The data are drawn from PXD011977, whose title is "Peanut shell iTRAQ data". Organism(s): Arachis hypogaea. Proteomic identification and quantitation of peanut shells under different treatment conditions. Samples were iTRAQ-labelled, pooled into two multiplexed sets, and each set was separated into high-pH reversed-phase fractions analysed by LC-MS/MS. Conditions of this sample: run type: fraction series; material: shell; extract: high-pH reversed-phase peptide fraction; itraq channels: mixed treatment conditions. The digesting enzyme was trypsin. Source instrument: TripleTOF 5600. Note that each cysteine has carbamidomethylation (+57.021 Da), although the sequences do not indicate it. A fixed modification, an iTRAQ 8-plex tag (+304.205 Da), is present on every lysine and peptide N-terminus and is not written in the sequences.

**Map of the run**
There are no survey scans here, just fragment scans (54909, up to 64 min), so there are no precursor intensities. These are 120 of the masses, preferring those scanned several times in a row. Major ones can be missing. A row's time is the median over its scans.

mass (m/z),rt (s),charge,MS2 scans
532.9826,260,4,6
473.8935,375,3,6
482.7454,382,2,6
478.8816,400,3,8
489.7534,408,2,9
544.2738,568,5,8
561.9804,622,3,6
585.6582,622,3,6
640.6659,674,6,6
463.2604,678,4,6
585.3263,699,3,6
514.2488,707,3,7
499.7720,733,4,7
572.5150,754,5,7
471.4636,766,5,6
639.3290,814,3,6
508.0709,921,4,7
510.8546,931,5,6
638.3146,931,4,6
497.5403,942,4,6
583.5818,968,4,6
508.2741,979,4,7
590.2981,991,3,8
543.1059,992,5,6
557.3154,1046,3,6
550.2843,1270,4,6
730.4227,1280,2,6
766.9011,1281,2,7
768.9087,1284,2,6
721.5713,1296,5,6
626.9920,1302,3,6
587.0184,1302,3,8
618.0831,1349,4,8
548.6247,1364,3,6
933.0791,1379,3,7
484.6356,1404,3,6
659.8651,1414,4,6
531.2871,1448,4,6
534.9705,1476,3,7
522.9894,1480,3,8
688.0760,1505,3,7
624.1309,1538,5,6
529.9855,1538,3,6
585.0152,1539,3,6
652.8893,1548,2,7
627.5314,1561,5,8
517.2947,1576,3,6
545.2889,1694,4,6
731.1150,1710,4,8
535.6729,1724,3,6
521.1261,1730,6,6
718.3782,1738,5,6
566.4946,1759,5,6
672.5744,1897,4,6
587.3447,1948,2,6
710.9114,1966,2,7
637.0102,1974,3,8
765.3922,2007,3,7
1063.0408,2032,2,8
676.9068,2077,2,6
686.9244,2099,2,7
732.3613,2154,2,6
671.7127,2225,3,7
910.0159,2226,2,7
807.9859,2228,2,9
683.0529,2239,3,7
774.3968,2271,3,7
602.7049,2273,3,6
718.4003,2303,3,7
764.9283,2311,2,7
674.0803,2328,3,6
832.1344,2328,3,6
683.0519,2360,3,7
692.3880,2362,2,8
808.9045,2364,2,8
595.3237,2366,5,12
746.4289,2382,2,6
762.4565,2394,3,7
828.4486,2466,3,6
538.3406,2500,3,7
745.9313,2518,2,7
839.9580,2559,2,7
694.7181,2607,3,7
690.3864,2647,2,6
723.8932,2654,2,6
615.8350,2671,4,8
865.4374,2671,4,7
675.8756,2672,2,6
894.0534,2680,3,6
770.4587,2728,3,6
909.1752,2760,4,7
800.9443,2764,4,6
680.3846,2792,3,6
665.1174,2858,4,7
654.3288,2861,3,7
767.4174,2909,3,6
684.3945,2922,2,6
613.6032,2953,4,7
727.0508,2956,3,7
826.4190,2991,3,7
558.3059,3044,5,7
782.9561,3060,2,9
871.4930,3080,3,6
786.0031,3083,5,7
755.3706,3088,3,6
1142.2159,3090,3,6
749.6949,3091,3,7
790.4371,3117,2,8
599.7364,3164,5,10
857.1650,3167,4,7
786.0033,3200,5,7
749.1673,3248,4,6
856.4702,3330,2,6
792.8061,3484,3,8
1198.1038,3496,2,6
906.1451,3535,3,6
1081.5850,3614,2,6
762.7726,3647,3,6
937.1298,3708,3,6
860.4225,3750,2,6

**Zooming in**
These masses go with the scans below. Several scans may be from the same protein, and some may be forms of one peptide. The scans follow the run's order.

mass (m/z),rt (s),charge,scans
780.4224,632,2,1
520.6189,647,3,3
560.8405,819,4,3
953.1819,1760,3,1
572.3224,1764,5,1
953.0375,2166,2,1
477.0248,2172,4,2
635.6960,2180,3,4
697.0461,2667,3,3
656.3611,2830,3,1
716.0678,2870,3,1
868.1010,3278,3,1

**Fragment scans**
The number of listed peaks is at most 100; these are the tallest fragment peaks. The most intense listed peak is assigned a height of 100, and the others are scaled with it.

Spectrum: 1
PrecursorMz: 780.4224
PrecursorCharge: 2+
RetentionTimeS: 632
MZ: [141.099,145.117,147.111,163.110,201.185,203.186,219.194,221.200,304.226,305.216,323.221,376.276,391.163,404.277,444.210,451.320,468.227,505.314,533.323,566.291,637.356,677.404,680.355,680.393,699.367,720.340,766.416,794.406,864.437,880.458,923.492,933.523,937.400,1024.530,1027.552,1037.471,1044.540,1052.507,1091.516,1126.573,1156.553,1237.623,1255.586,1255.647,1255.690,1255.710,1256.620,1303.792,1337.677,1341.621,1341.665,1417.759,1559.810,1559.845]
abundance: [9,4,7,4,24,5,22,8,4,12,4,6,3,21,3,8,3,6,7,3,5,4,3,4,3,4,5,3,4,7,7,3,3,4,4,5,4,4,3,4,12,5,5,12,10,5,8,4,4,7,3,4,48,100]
Proposed peptides:
  VEFNEEGK (90%)
Annotated peaks:
| m/z | ion |
|---|---|
| 451.320 | y1 |
| 766.416 | y4 |
| 880.458 | y5 |
| 1027.552 | y6 |
| 404.277 | b1 |
| 533.323 | b2 |
| 680.393 | b3 |
| 923.492 | b5 |
| 1052.507 | b6 |
| 1091.516 | b7-18 |
| 1024.530 | a6 |
| 1559.845 | p |

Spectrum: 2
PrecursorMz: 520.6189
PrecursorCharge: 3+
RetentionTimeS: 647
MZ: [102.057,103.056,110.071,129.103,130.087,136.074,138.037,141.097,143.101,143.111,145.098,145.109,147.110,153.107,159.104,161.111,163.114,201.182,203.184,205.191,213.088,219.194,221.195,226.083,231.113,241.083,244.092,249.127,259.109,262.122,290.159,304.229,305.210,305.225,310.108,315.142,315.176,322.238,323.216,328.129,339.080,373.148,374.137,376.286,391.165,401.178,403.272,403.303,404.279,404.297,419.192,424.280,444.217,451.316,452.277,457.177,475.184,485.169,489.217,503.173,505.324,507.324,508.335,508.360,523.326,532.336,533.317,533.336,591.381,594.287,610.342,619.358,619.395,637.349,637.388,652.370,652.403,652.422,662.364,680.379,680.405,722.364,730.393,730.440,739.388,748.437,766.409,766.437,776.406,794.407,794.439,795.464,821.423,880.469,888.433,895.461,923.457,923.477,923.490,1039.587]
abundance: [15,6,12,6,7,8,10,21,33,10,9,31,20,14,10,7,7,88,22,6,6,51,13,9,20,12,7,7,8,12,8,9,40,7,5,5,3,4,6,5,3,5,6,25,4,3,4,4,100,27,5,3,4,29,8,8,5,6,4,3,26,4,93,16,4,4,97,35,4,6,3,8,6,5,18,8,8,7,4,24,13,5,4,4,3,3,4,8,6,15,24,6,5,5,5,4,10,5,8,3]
Same neutral mass as scan 1, at another charge and at about the same time. Recurring here: that scan's b1, b2, b3, b5, y1 and y5.
Proposed peptides:
  VEFNEEGK (99%)
Annotated peaks:
| m/z | ion |
|---|---|
| 451.316 | y1 |
| 508.335 | y2 |
| 637.388 | y3 |
| 766.437 | y4 |
| 880.469 | y5 |
| 404.279 | b1 |
| 533.317 | b2 |
| 680.405 | b3 |
| 794.439 | b4 |
| 923.477 | b5 |
| 376.286 | a1 |
| 505.324 | a2 |
| 652.403 | a3 |
| 102.057 | imm. E |
| 305.210 | whole tag |

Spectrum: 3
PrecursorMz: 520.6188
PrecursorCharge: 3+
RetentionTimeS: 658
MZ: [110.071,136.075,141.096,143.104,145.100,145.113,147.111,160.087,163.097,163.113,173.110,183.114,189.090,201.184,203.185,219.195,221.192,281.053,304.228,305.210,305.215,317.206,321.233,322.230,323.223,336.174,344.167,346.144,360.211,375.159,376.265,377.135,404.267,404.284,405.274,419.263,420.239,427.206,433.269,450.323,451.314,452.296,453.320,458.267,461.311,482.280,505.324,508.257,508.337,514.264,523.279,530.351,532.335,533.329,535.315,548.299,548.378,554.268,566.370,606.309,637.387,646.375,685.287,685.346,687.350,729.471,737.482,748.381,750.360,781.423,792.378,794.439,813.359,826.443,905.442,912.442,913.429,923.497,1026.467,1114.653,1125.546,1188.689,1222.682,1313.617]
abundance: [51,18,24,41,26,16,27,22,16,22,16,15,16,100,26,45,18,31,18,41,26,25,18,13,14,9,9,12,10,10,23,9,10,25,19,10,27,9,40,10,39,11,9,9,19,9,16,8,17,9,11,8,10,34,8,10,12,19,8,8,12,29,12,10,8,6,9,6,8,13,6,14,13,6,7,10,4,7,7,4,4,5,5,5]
The same precursor as scan 2 and at about the same time. The peaks in common include that scan's b1, b2, b4, y1, y2 and y3.
Proposed peptides:
  VEFNEEGK (90%)
Annotated peaks:
| m/z | ion |
|---|---|
| 451.314 | y1 |
| 508.337 | y2 |
| 637.387 | y3 |
| 514.264 | y6^2 |
| 404.284 | b1 |
| 533.329 | b2 |
| 794.439 | b4 |
| 505.324 | a2 |
| 305.215 | whole tag |

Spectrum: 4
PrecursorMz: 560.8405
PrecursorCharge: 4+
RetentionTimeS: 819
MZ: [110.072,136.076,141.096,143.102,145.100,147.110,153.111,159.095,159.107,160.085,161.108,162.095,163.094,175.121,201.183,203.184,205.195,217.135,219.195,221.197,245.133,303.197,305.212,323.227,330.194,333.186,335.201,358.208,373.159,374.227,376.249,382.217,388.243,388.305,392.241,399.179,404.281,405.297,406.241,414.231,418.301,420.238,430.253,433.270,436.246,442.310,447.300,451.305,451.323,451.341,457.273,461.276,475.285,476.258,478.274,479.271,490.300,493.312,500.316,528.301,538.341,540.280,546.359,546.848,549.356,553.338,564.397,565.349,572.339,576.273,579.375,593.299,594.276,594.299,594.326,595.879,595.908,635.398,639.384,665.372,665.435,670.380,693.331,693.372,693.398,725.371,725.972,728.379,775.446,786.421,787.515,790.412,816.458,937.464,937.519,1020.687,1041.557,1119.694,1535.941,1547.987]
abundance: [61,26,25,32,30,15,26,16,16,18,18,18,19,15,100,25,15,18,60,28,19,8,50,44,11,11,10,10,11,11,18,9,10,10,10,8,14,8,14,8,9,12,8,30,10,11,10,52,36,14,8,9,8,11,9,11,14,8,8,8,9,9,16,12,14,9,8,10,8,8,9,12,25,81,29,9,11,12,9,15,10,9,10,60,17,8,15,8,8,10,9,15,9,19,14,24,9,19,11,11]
Proposed peptides:
  SSDVPFIVAHKK (99%)
Annotated peaks:
| m/z | ion |
|---|---|
| 451.323 | y1 |
| 442.310 | y2^2 |
| 1020.687 | y3 |
| 546.359 | y4^2 |
| 725.972 | y7^2 |
| 1547.987 | y8 |
| 392.241 | b1 |
| 479.271 | b2 |
| 594.299 | b3 |
| 693.372 | b4 |
| 790.412 | b5 |
| 670.380 | b10-18^2 |
| 665.372 | a4 |
| 110.072 | imm. H |
| 305.212 | whole tag |

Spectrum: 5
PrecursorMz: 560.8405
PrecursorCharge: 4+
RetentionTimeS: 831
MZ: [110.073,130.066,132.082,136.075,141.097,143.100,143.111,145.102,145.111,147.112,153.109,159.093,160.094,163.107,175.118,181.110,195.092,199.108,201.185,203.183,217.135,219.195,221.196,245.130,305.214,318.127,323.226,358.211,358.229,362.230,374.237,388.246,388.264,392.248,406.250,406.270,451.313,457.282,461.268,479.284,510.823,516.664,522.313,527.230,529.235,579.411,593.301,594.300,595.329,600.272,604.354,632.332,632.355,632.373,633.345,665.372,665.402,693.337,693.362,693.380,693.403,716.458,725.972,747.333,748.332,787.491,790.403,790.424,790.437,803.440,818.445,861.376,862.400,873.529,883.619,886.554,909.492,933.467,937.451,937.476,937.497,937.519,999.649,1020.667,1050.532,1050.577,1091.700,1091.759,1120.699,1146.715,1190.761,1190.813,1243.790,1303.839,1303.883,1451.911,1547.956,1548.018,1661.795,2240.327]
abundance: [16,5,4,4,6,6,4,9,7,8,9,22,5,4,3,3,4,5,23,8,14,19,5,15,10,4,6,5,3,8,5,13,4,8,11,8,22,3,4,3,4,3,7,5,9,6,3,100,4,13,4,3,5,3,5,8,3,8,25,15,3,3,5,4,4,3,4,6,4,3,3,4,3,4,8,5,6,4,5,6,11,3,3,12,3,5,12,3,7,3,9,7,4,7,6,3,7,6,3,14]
Same precursor as scan 4 and at about the same time. Recurring here: scan 4's b1, b3, b4, b5, y1, y3, y7^2 and y8.
Proposed peptides:
  SSDVPFIVAHKK (99%)
Annotated peaks:
| m/z | ion |
|---|---|
| 451.313 | y1 |
| 883.619 | y2 |
| 1020.667 | y3 |
| 1091.700 | y4 |
| 1190.761 | y5 |
| 1303.883 | y6 |
| 725.972 | y7^2 |
| 1548.018 | y8 |
| 516.664 | y8^3 |
| 392.248 | b1 |
| 479.284 | b2 |
| 594.300 | b3 |
| 693.380 | b4 |
| 790.424 | b5 |
| 937.497 | b6 |
| 1050.577 | b7 |
| 461.268 | b2-18 |
| 909.492 | a6 |
| 358.211 | internal PFI |
| 457.282 | internal VPFI |
| 110.073 | imm. H |
| 305.214 | whole tag |

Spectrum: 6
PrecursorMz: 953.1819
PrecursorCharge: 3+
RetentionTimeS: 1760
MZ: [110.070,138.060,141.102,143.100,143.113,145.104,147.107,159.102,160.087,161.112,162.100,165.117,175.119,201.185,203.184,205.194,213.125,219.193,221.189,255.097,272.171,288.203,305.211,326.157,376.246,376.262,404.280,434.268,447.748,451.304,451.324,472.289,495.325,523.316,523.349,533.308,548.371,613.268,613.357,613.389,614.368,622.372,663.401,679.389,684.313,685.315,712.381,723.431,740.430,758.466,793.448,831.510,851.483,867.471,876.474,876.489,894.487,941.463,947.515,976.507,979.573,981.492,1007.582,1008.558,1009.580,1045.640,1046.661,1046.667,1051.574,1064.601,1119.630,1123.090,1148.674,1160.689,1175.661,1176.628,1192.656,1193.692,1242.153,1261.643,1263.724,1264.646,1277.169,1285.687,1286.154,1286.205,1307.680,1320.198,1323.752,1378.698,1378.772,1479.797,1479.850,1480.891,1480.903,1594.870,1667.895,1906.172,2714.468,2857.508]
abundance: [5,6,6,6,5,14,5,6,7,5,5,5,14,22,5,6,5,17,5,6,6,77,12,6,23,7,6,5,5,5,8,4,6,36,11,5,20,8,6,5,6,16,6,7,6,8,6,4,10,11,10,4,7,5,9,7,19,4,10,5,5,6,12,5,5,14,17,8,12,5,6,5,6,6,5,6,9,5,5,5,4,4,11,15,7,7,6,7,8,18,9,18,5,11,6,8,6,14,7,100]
Proposed peptides:
  AFVGNTIGQAN[Deamidated]GVYDKPLDLR (99%)
Annotated peaks:
| m/z | ion |
|---|---|
| 175.119 | y1 |
| 288.203 | y2 |
| 613.357 | y5 |
| 1160.689 | y7 |
| 1323.752 | y8 |
| 1479.850 | y10 |
| 740.430 | y10^2 |
| 1594.870 | y11 |
| 376.246 | b1 |
| 523.316 | b2 |
| 793.448 | b5 |
| 894.487 | b6 |
| 1007.582 | b7 |
| 1064.601 | b8 |
| 1192.656 | b9 |
| 1123.090 | b16^2 |
| 1285.687 | b19^2 |
| 876.489 | b6-18 |
| 1277.169 | b19-17^2 |
| 495.325 | a2 |
| 947.515 | p-17^3 |
| 758.466 | internal DKPL |
| 305.211 | whole tag |

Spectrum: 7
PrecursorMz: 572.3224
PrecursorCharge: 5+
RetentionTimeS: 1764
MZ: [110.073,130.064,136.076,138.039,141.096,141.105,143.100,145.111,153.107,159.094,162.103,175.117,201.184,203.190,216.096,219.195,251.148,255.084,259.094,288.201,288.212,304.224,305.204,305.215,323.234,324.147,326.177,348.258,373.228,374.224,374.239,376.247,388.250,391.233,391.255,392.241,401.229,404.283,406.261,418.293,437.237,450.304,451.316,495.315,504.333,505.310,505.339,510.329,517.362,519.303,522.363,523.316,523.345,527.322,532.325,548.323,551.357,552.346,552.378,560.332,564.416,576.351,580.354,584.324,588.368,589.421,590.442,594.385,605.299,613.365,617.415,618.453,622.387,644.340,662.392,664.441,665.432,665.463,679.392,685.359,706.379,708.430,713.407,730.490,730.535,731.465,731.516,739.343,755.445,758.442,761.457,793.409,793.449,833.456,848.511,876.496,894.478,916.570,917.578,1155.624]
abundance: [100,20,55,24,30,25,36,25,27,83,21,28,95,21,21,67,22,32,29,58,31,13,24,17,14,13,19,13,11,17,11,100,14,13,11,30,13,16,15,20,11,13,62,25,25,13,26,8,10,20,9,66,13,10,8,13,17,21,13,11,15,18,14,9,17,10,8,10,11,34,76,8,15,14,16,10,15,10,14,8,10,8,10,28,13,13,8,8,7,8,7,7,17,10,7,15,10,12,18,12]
Same neutral mass as scan 6, at another charge and at about the same time. The peaks in common include that scan's b1, b2, b5, y1, y2 and y5.
Proposed peptides:
  AFVGNTIGQAN[Deamidated]GVYDKPLDLR (55%)
  AFVGNTIGQANGVYDKPLDLR at M+1 (15%)
  other (30%)
Annotated peaks (best match):
| m/z | ion |
|---|---|
| 175.117 | y1 |
| 288.201 | y2 |
| 613.365 | y5 |
| 523.345 | y6^2 |
| 662.392 | y8^2 |
| 833.456 | y12^2 |
| 376.247 | b1 |
| 523.316 | b2 |
| 622.387 | b3 |
| 793.449 | b5 |
| 505.310 | b2-18 |
| 876.496 | b6-18 |
| 348.258 | a1 |
| 495.315 | a2 |
| 594.385 | a3 |
| 136.076 | imm. Y |

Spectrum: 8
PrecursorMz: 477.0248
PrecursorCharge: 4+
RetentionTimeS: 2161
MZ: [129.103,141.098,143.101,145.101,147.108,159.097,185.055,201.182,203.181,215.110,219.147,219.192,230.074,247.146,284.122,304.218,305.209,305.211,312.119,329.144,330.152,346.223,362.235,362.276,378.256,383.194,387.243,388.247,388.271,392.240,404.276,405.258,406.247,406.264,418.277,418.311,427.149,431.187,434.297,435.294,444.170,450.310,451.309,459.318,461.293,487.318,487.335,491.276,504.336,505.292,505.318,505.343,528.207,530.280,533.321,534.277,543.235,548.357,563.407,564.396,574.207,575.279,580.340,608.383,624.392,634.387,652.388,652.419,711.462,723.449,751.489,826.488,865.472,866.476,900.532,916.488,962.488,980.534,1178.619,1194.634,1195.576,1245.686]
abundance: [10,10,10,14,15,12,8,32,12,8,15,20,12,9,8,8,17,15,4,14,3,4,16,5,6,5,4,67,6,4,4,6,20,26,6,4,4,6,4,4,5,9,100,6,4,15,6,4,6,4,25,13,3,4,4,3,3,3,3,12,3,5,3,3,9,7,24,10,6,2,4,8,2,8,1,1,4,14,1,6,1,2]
Proposed peptides:
  TVFVDNVDFLK (99%)
Annotated peaks:
| m/z | ion |
|---|---|
| 451.309 | y1 |
| 564.396 | y2 |
| 711.462 | y3 |
| 826.488 | y4 |
| 406.264 | b1 |
| 505.318 | b2 |
| 652.388 | b3 |
| 866.476 | b5 |
| 980.534 | b6 |
| 1194.634 | b8 |
| 434.297 | y1-17 |
| 487.318 | b2-18 |
| 634.387 | b3-18 |
| 378.256 | a1 |
| 624.392 | a3 |
| 305.209 | whole tag |

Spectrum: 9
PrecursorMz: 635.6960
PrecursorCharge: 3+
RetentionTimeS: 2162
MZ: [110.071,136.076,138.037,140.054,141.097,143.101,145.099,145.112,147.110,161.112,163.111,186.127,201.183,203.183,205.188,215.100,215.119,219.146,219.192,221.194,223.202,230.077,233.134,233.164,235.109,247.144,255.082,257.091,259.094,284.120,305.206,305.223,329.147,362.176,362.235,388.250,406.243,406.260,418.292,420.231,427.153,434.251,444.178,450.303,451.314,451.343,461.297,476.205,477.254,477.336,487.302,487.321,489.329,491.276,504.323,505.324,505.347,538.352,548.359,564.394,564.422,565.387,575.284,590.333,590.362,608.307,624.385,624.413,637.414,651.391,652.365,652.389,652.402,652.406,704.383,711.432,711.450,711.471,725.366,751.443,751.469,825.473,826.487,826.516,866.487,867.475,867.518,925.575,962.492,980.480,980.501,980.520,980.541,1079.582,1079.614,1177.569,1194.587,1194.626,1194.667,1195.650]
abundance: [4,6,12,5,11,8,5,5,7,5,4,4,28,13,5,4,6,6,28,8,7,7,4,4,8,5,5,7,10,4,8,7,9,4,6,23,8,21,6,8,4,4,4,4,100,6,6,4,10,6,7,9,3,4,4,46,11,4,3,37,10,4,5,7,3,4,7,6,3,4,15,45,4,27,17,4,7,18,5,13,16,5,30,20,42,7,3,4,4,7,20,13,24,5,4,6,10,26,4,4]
Same neutral mass as scan 8, in a different charge state and at about the same time. Recurring here: scan 8's b3, b5, b6, b8, y1, y2, y3 and y4.
Proposed peptides:
  TVFVDNVDFLK (99%)
Annotated peaks:
| m/z | ion |
|---|---|
| 451.314 | y1 |
| 564.394 | y2 |
| 711.471 | y3 |
| 826.487 | y4 |
| 925.575 | y5 |
| 406.260 | b1 |
| 505.324 | b2 |
| 652.402 | b3 |
| 751.469 | b4 |
| 866.487 | b5 |
| 980.541 | b6 |
| 1079.614 | b7 |
| 1194.626 | b8 |
| 487.321 | b2-18 |
| 477.336 | a2 |
| 624.413 | a3 |
| 329.147 | internal VDN |

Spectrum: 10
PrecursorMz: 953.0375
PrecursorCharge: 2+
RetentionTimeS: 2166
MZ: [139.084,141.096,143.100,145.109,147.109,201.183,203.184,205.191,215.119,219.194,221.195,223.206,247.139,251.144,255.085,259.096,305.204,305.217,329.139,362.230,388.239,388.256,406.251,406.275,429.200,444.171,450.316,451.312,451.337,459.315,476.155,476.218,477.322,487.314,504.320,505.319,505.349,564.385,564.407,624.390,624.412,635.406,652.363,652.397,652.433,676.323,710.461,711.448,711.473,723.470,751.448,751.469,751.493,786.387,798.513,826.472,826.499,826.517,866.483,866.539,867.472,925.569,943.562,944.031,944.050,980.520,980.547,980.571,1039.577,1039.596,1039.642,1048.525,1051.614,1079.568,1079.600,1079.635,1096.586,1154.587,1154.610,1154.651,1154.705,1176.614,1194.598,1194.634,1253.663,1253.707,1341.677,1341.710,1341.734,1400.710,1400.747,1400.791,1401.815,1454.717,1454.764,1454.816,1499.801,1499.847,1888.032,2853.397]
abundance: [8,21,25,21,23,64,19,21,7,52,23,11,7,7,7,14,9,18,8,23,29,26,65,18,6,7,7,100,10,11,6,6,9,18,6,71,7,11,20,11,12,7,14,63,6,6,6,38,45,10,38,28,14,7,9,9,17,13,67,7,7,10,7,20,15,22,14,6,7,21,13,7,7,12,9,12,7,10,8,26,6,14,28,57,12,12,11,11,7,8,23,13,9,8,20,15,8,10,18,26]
The same neutral mass as scan 9, at another charge and at about the same time. The peaks in common include that scan's b6, b7, b8, y1, y2, y3, y4 and y5.
Proposed peptides:
  TVFVDNVDFLK (99%)
Annotated peaks:
| m/z | ion |
|---|---|
| 451.312 | y1 |
| 564.407 | y2 |
| 711.473 | y3 |
| 826.499 | y4 |
| 925.569 | y5 |
| 1039.596 | y6 |
| 1154.651 | y7 |
| 1253.707 | y8 |
| 1400.791 | y9 |
| 1499.847 | y10 |
| 505.319 | b2 |
| 652.397 | b3 |
| 751.469 | b4 |
| 866.483 | b5 |
| 980.547 | b6 |
| 1079.600 | b7 |
| 1194.634 | b8 |
| 1341.710 | b9 |
| 1454.764 | b10 |
| 487.314 | b2-18 |
| 1176.614 | b8-18 |
| 624.412 | a3 |
| 723.470 | a4 |
| 1051.614 | a7 |
| 944.050 | p-18^2 |
| 444.171 | internal DNVD |
| 476.218 | internal FVDN |

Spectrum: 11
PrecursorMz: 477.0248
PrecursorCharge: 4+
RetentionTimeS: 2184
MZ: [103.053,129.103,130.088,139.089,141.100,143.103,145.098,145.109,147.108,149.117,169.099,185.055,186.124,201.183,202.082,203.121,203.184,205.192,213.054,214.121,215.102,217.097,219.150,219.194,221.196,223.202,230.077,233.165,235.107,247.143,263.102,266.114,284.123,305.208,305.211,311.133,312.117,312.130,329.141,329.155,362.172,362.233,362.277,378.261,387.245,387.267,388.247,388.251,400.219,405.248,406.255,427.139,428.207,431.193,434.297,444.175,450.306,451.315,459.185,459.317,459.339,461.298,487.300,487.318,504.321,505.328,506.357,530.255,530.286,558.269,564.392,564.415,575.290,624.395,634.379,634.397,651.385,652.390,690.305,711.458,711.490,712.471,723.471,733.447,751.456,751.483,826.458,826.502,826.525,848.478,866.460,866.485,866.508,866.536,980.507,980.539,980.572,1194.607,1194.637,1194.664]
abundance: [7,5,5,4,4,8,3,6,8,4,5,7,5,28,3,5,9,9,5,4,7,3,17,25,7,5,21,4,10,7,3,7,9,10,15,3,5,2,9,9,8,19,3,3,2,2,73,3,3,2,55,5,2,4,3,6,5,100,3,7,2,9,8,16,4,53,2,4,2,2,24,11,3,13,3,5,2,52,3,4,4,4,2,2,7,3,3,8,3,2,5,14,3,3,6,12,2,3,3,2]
Same precursor as scan 8 and at about the same time. Recurring here: that scan's b3, b5, b6, b8, y1, y2, y3 and y4.
Proposed peptides:
  TVFVDNVDFLK (99%)
Annotated peaks:
| m/z | ion |
|---|---|
| 451.315 | y1 |
| 564.392 | y2 |
| 711.458 | y3 |
| 826.502 | y4 |
| 406.255 | b1 |
| 505.328 | b2 |
| 652.390 | b3 |
| 751.456 | b4 |
| 866.485 | b5 |
| 980.539 | b6 |
| 1194.637 | b8 |
| 434.297 | y1-17 |
| 487.318 | b2-18 |
| 634.379 | b3-18 |
| 733.447 | b4-18 |
| 848.478 | b5-18 |
| 378.261 | a1 |
| 624.395 | a3 |
| 329.141 | internal VDN |
| 428.207 | internal VDNV |
| 305.211 | whole tag |

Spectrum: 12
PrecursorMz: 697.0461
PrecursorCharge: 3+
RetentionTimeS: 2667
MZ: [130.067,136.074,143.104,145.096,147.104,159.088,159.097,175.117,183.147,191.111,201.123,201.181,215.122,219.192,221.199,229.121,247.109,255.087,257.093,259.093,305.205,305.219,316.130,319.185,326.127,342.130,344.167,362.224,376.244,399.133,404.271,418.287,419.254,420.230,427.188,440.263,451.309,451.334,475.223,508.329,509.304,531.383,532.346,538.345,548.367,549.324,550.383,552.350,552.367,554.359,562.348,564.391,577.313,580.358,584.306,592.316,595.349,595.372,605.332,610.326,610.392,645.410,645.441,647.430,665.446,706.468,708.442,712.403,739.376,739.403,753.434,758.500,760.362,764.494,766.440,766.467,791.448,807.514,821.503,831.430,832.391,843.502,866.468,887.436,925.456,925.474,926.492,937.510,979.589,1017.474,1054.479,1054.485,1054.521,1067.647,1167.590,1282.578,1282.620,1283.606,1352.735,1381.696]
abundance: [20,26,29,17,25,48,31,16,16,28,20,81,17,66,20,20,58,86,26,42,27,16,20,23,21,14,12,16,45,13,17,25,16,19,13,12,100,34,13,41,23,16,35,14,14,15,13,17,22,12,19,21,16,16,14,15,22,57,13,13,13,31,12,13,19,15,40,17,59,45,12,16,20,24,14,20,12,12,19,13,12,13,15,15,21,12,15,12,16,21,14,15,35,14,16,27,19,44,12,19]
Proposed peptides:
  GFTEWELDVLSGK (90%)
Annotated peaks:
| m/z | ion |
|---|---|
| 595.372 | y3 |
| 708.442 | y4 |
| 807.514 | y5 |
| 404.271 | y5^2 |
| 509.304 | b2 |
| 739.403 | b4 |
| 925.474 | b5 |
| 1054.521 | b6 |
| 1167.590 | b7 |
| 1282.620 | b8 |
| 1381.696 | b9 |

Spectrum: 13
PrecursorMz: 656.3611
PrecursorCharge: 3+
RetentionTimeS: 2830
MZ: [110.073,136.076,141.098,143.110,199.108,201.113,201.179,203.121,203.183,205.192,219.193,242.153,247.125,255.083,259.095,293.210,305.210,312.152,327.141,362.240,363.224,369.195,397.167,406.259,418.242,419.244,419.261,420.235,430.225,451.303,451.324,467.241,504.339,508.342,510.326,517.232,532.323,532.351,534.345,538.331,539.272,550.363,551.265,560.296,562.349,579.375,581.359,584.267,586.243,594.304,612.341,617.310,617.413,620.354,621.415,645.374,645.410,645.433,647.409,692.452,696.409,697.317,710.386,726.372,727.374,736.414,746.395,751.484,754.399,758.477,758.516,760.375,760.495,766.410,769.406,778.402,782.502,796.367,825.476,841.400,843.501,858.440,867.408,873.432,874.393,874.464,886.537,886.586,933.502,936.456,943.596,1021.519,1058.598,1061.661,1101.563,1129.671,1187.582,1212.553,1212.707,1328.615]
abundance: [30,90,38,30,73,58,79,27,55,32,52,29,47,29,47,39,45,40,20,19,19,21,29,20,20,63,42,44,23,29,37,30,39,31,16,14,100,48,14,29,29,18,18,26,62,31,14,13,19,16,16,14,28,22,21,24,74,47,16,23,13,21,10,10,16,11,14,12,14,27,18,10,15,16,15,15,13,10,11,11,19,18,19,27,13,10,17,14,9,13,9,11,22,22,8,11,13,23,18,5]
Proposed peptides: unassigned

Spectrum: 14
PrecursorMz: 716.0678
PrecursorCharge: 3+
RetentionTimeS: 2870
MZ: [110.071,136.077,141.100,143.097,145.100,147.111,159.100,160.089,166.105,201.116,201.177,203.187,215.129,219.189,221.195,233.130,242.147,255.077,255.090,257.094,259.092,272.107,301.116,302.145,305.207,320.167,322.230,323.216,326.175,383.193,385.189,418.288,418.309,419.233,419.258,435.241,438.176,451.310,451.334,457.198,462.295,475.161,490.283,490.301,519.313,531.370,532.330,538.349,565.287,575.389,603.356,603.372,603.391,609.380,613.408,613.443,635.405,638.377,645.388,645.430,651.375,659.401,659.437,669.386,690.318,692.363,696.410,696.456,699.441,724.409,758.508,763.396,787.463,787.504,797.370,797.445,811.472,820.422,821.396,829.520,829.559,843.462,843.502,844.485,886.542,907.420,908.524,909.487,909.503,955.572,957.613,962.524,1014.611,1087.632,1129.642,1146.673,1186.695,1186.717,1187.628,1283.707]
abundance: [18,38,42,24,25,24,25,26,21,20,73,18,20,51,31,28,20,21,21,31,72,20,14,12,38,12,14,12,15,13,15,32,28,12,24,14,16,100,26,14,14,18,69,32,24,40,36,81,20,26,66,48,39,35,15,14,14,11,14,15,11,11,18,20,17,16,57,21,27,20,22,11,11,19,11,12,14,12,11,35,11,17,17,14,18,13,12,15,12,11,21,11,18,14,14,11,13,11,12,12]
Proposed peptides:
  LLQQVSNVYQSMK (90%)
Annotated peaks:
| m/z | ion |
|---|---|
| 451.310 | y1 |
| 669.386 | y3 |
| 797.445 | y4 |
| 418.288 | b1 |
| 531.370 | b2 |
| 659.437 | b3 |
| 787.504 | b4 |
| 1087.632 | b7 |
| 1186.717 | b8 |
| 651.375 | y3-18 |
| 955.572 | b6-18 |
| 136.077 | imm. Y |

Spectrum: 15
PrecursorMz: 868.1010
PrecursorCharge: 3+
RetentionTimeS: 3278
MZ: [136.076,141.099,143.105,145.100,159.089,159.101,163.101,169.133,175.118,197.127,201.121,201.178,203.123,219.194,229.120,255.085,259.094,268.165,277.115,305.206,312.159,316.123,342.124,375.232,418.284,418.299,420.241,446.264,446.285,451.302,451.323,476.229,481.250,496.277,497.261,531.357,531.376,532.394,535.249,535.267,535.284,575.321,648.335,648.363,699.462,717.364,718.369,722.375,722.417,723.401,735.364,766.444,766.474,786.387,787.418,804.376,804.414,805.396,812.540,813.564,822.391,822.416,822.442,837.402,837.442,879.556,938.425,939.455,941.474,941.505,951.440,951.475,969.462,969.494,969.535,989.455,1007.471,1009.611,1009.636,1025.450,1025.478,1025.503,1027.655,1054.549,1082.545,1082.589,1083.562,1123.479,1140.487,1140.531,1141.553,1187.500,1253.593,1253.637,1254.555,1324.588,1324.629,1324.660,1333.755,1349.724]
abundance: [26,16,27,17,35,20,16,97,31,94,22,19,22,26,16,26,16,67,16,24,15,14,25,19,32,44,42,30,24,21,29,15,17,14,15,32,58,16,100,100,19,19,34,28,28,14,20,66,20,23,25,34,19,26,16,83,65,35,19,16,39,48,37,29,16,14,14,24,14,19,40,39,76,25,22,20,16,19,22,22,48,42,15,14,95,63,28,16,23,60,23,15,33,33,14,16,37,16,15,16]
Proposed peptides:
  DDISSFLPVAIDSTDFEASIR (99%)
Annotated peaks:
| m/z | ion |
|---|---|
| 175.118 | y1 |
| 375.232 | y3 |
| 446.264 | y4 |
| 575.321 | y5 |
| 722.375 | y6 |
| 837.402 | y7 |
| 1025.478 | y9 |
| 1140.531 | y10 |
| 1253.593 | y11 |
| 1324.629 | y12 |
| 420.241 | b1 |
| 535.267 | b2 |
| 648.363 | b3 |
| 822.416 | b5 |
| 969.494 | b6 |
| 1349.724 | b10 |
| 1007.471 | y9-18 |
| 1123.479 | y10-17 |
| 717.364 | b4-18 |
| 804.414 | b5-18 |
| 951.475 | b6-18 |
| 268.165 | internal PVA |
| 496.277 | internal PVAID |

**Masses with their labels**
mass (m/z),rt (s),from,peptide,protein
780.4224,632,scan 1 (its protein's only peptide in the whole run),VEFNEEGK,Guanosine nucleotide diphosphate dissociation inhibitor (A0A445DN92) (rests on one peptide)
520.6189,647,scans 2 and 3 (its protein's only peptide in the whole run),VEFNEEGK,Guanosine nucleotide diphosphate dissociation inhibitor (A0A445DN92) (rests on one peptide)
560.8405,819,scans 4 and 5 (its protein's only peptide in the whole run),SSDVPFIVAHKK,Translocon-associated protein subunit beta (A0A445CTT8) (rests on one peptide)
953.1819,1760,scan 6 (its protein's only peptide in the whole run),AFVGNTIGQAN[Deamidated]GVYDKPLDLR,Thylakoid lumenal 17.4 kDa protein (A0A445BSA5) (rests on one peptide)
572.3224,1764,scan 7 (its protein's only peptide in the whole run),AFVGNTIGQAN[Deamidated]GVYDKPLDLR (uncertain),"Thylakoid lumenal 17.4 kDa protein (A0A445BSA5), if the peptide is right (rests on one peptide)"
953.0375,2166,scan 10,TVFVDNVDFLK,lactoylglutathione lyase (A0A445DY22)
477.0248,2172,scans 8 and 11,TVFVDNVDFLK,lactoylglutathione lyase (A0A445DY22)
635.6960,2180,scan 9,TVFVDNVDFLK,lactoylglutathione lyase (A0A445DY22)
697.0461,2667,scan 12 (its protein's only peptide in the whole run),GFTEWELDVLSGK,GPI transamidase component PIG-S (A0A444ZMW5) (rests on one peptide)
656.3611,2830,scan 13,not assigned,-
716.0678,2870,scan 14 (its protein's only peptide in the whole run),LLQQVSNVYQSMK,Eukaryotic translation initiation factor 3 subunit A (A0A444YMJ1) (rests on one peptide)
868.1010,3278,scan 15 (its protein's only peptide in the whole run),DDISSFLPVAIDSTDFEASIR,Uncharacterized protein (A0A445CLQ3) (rests on one peptide)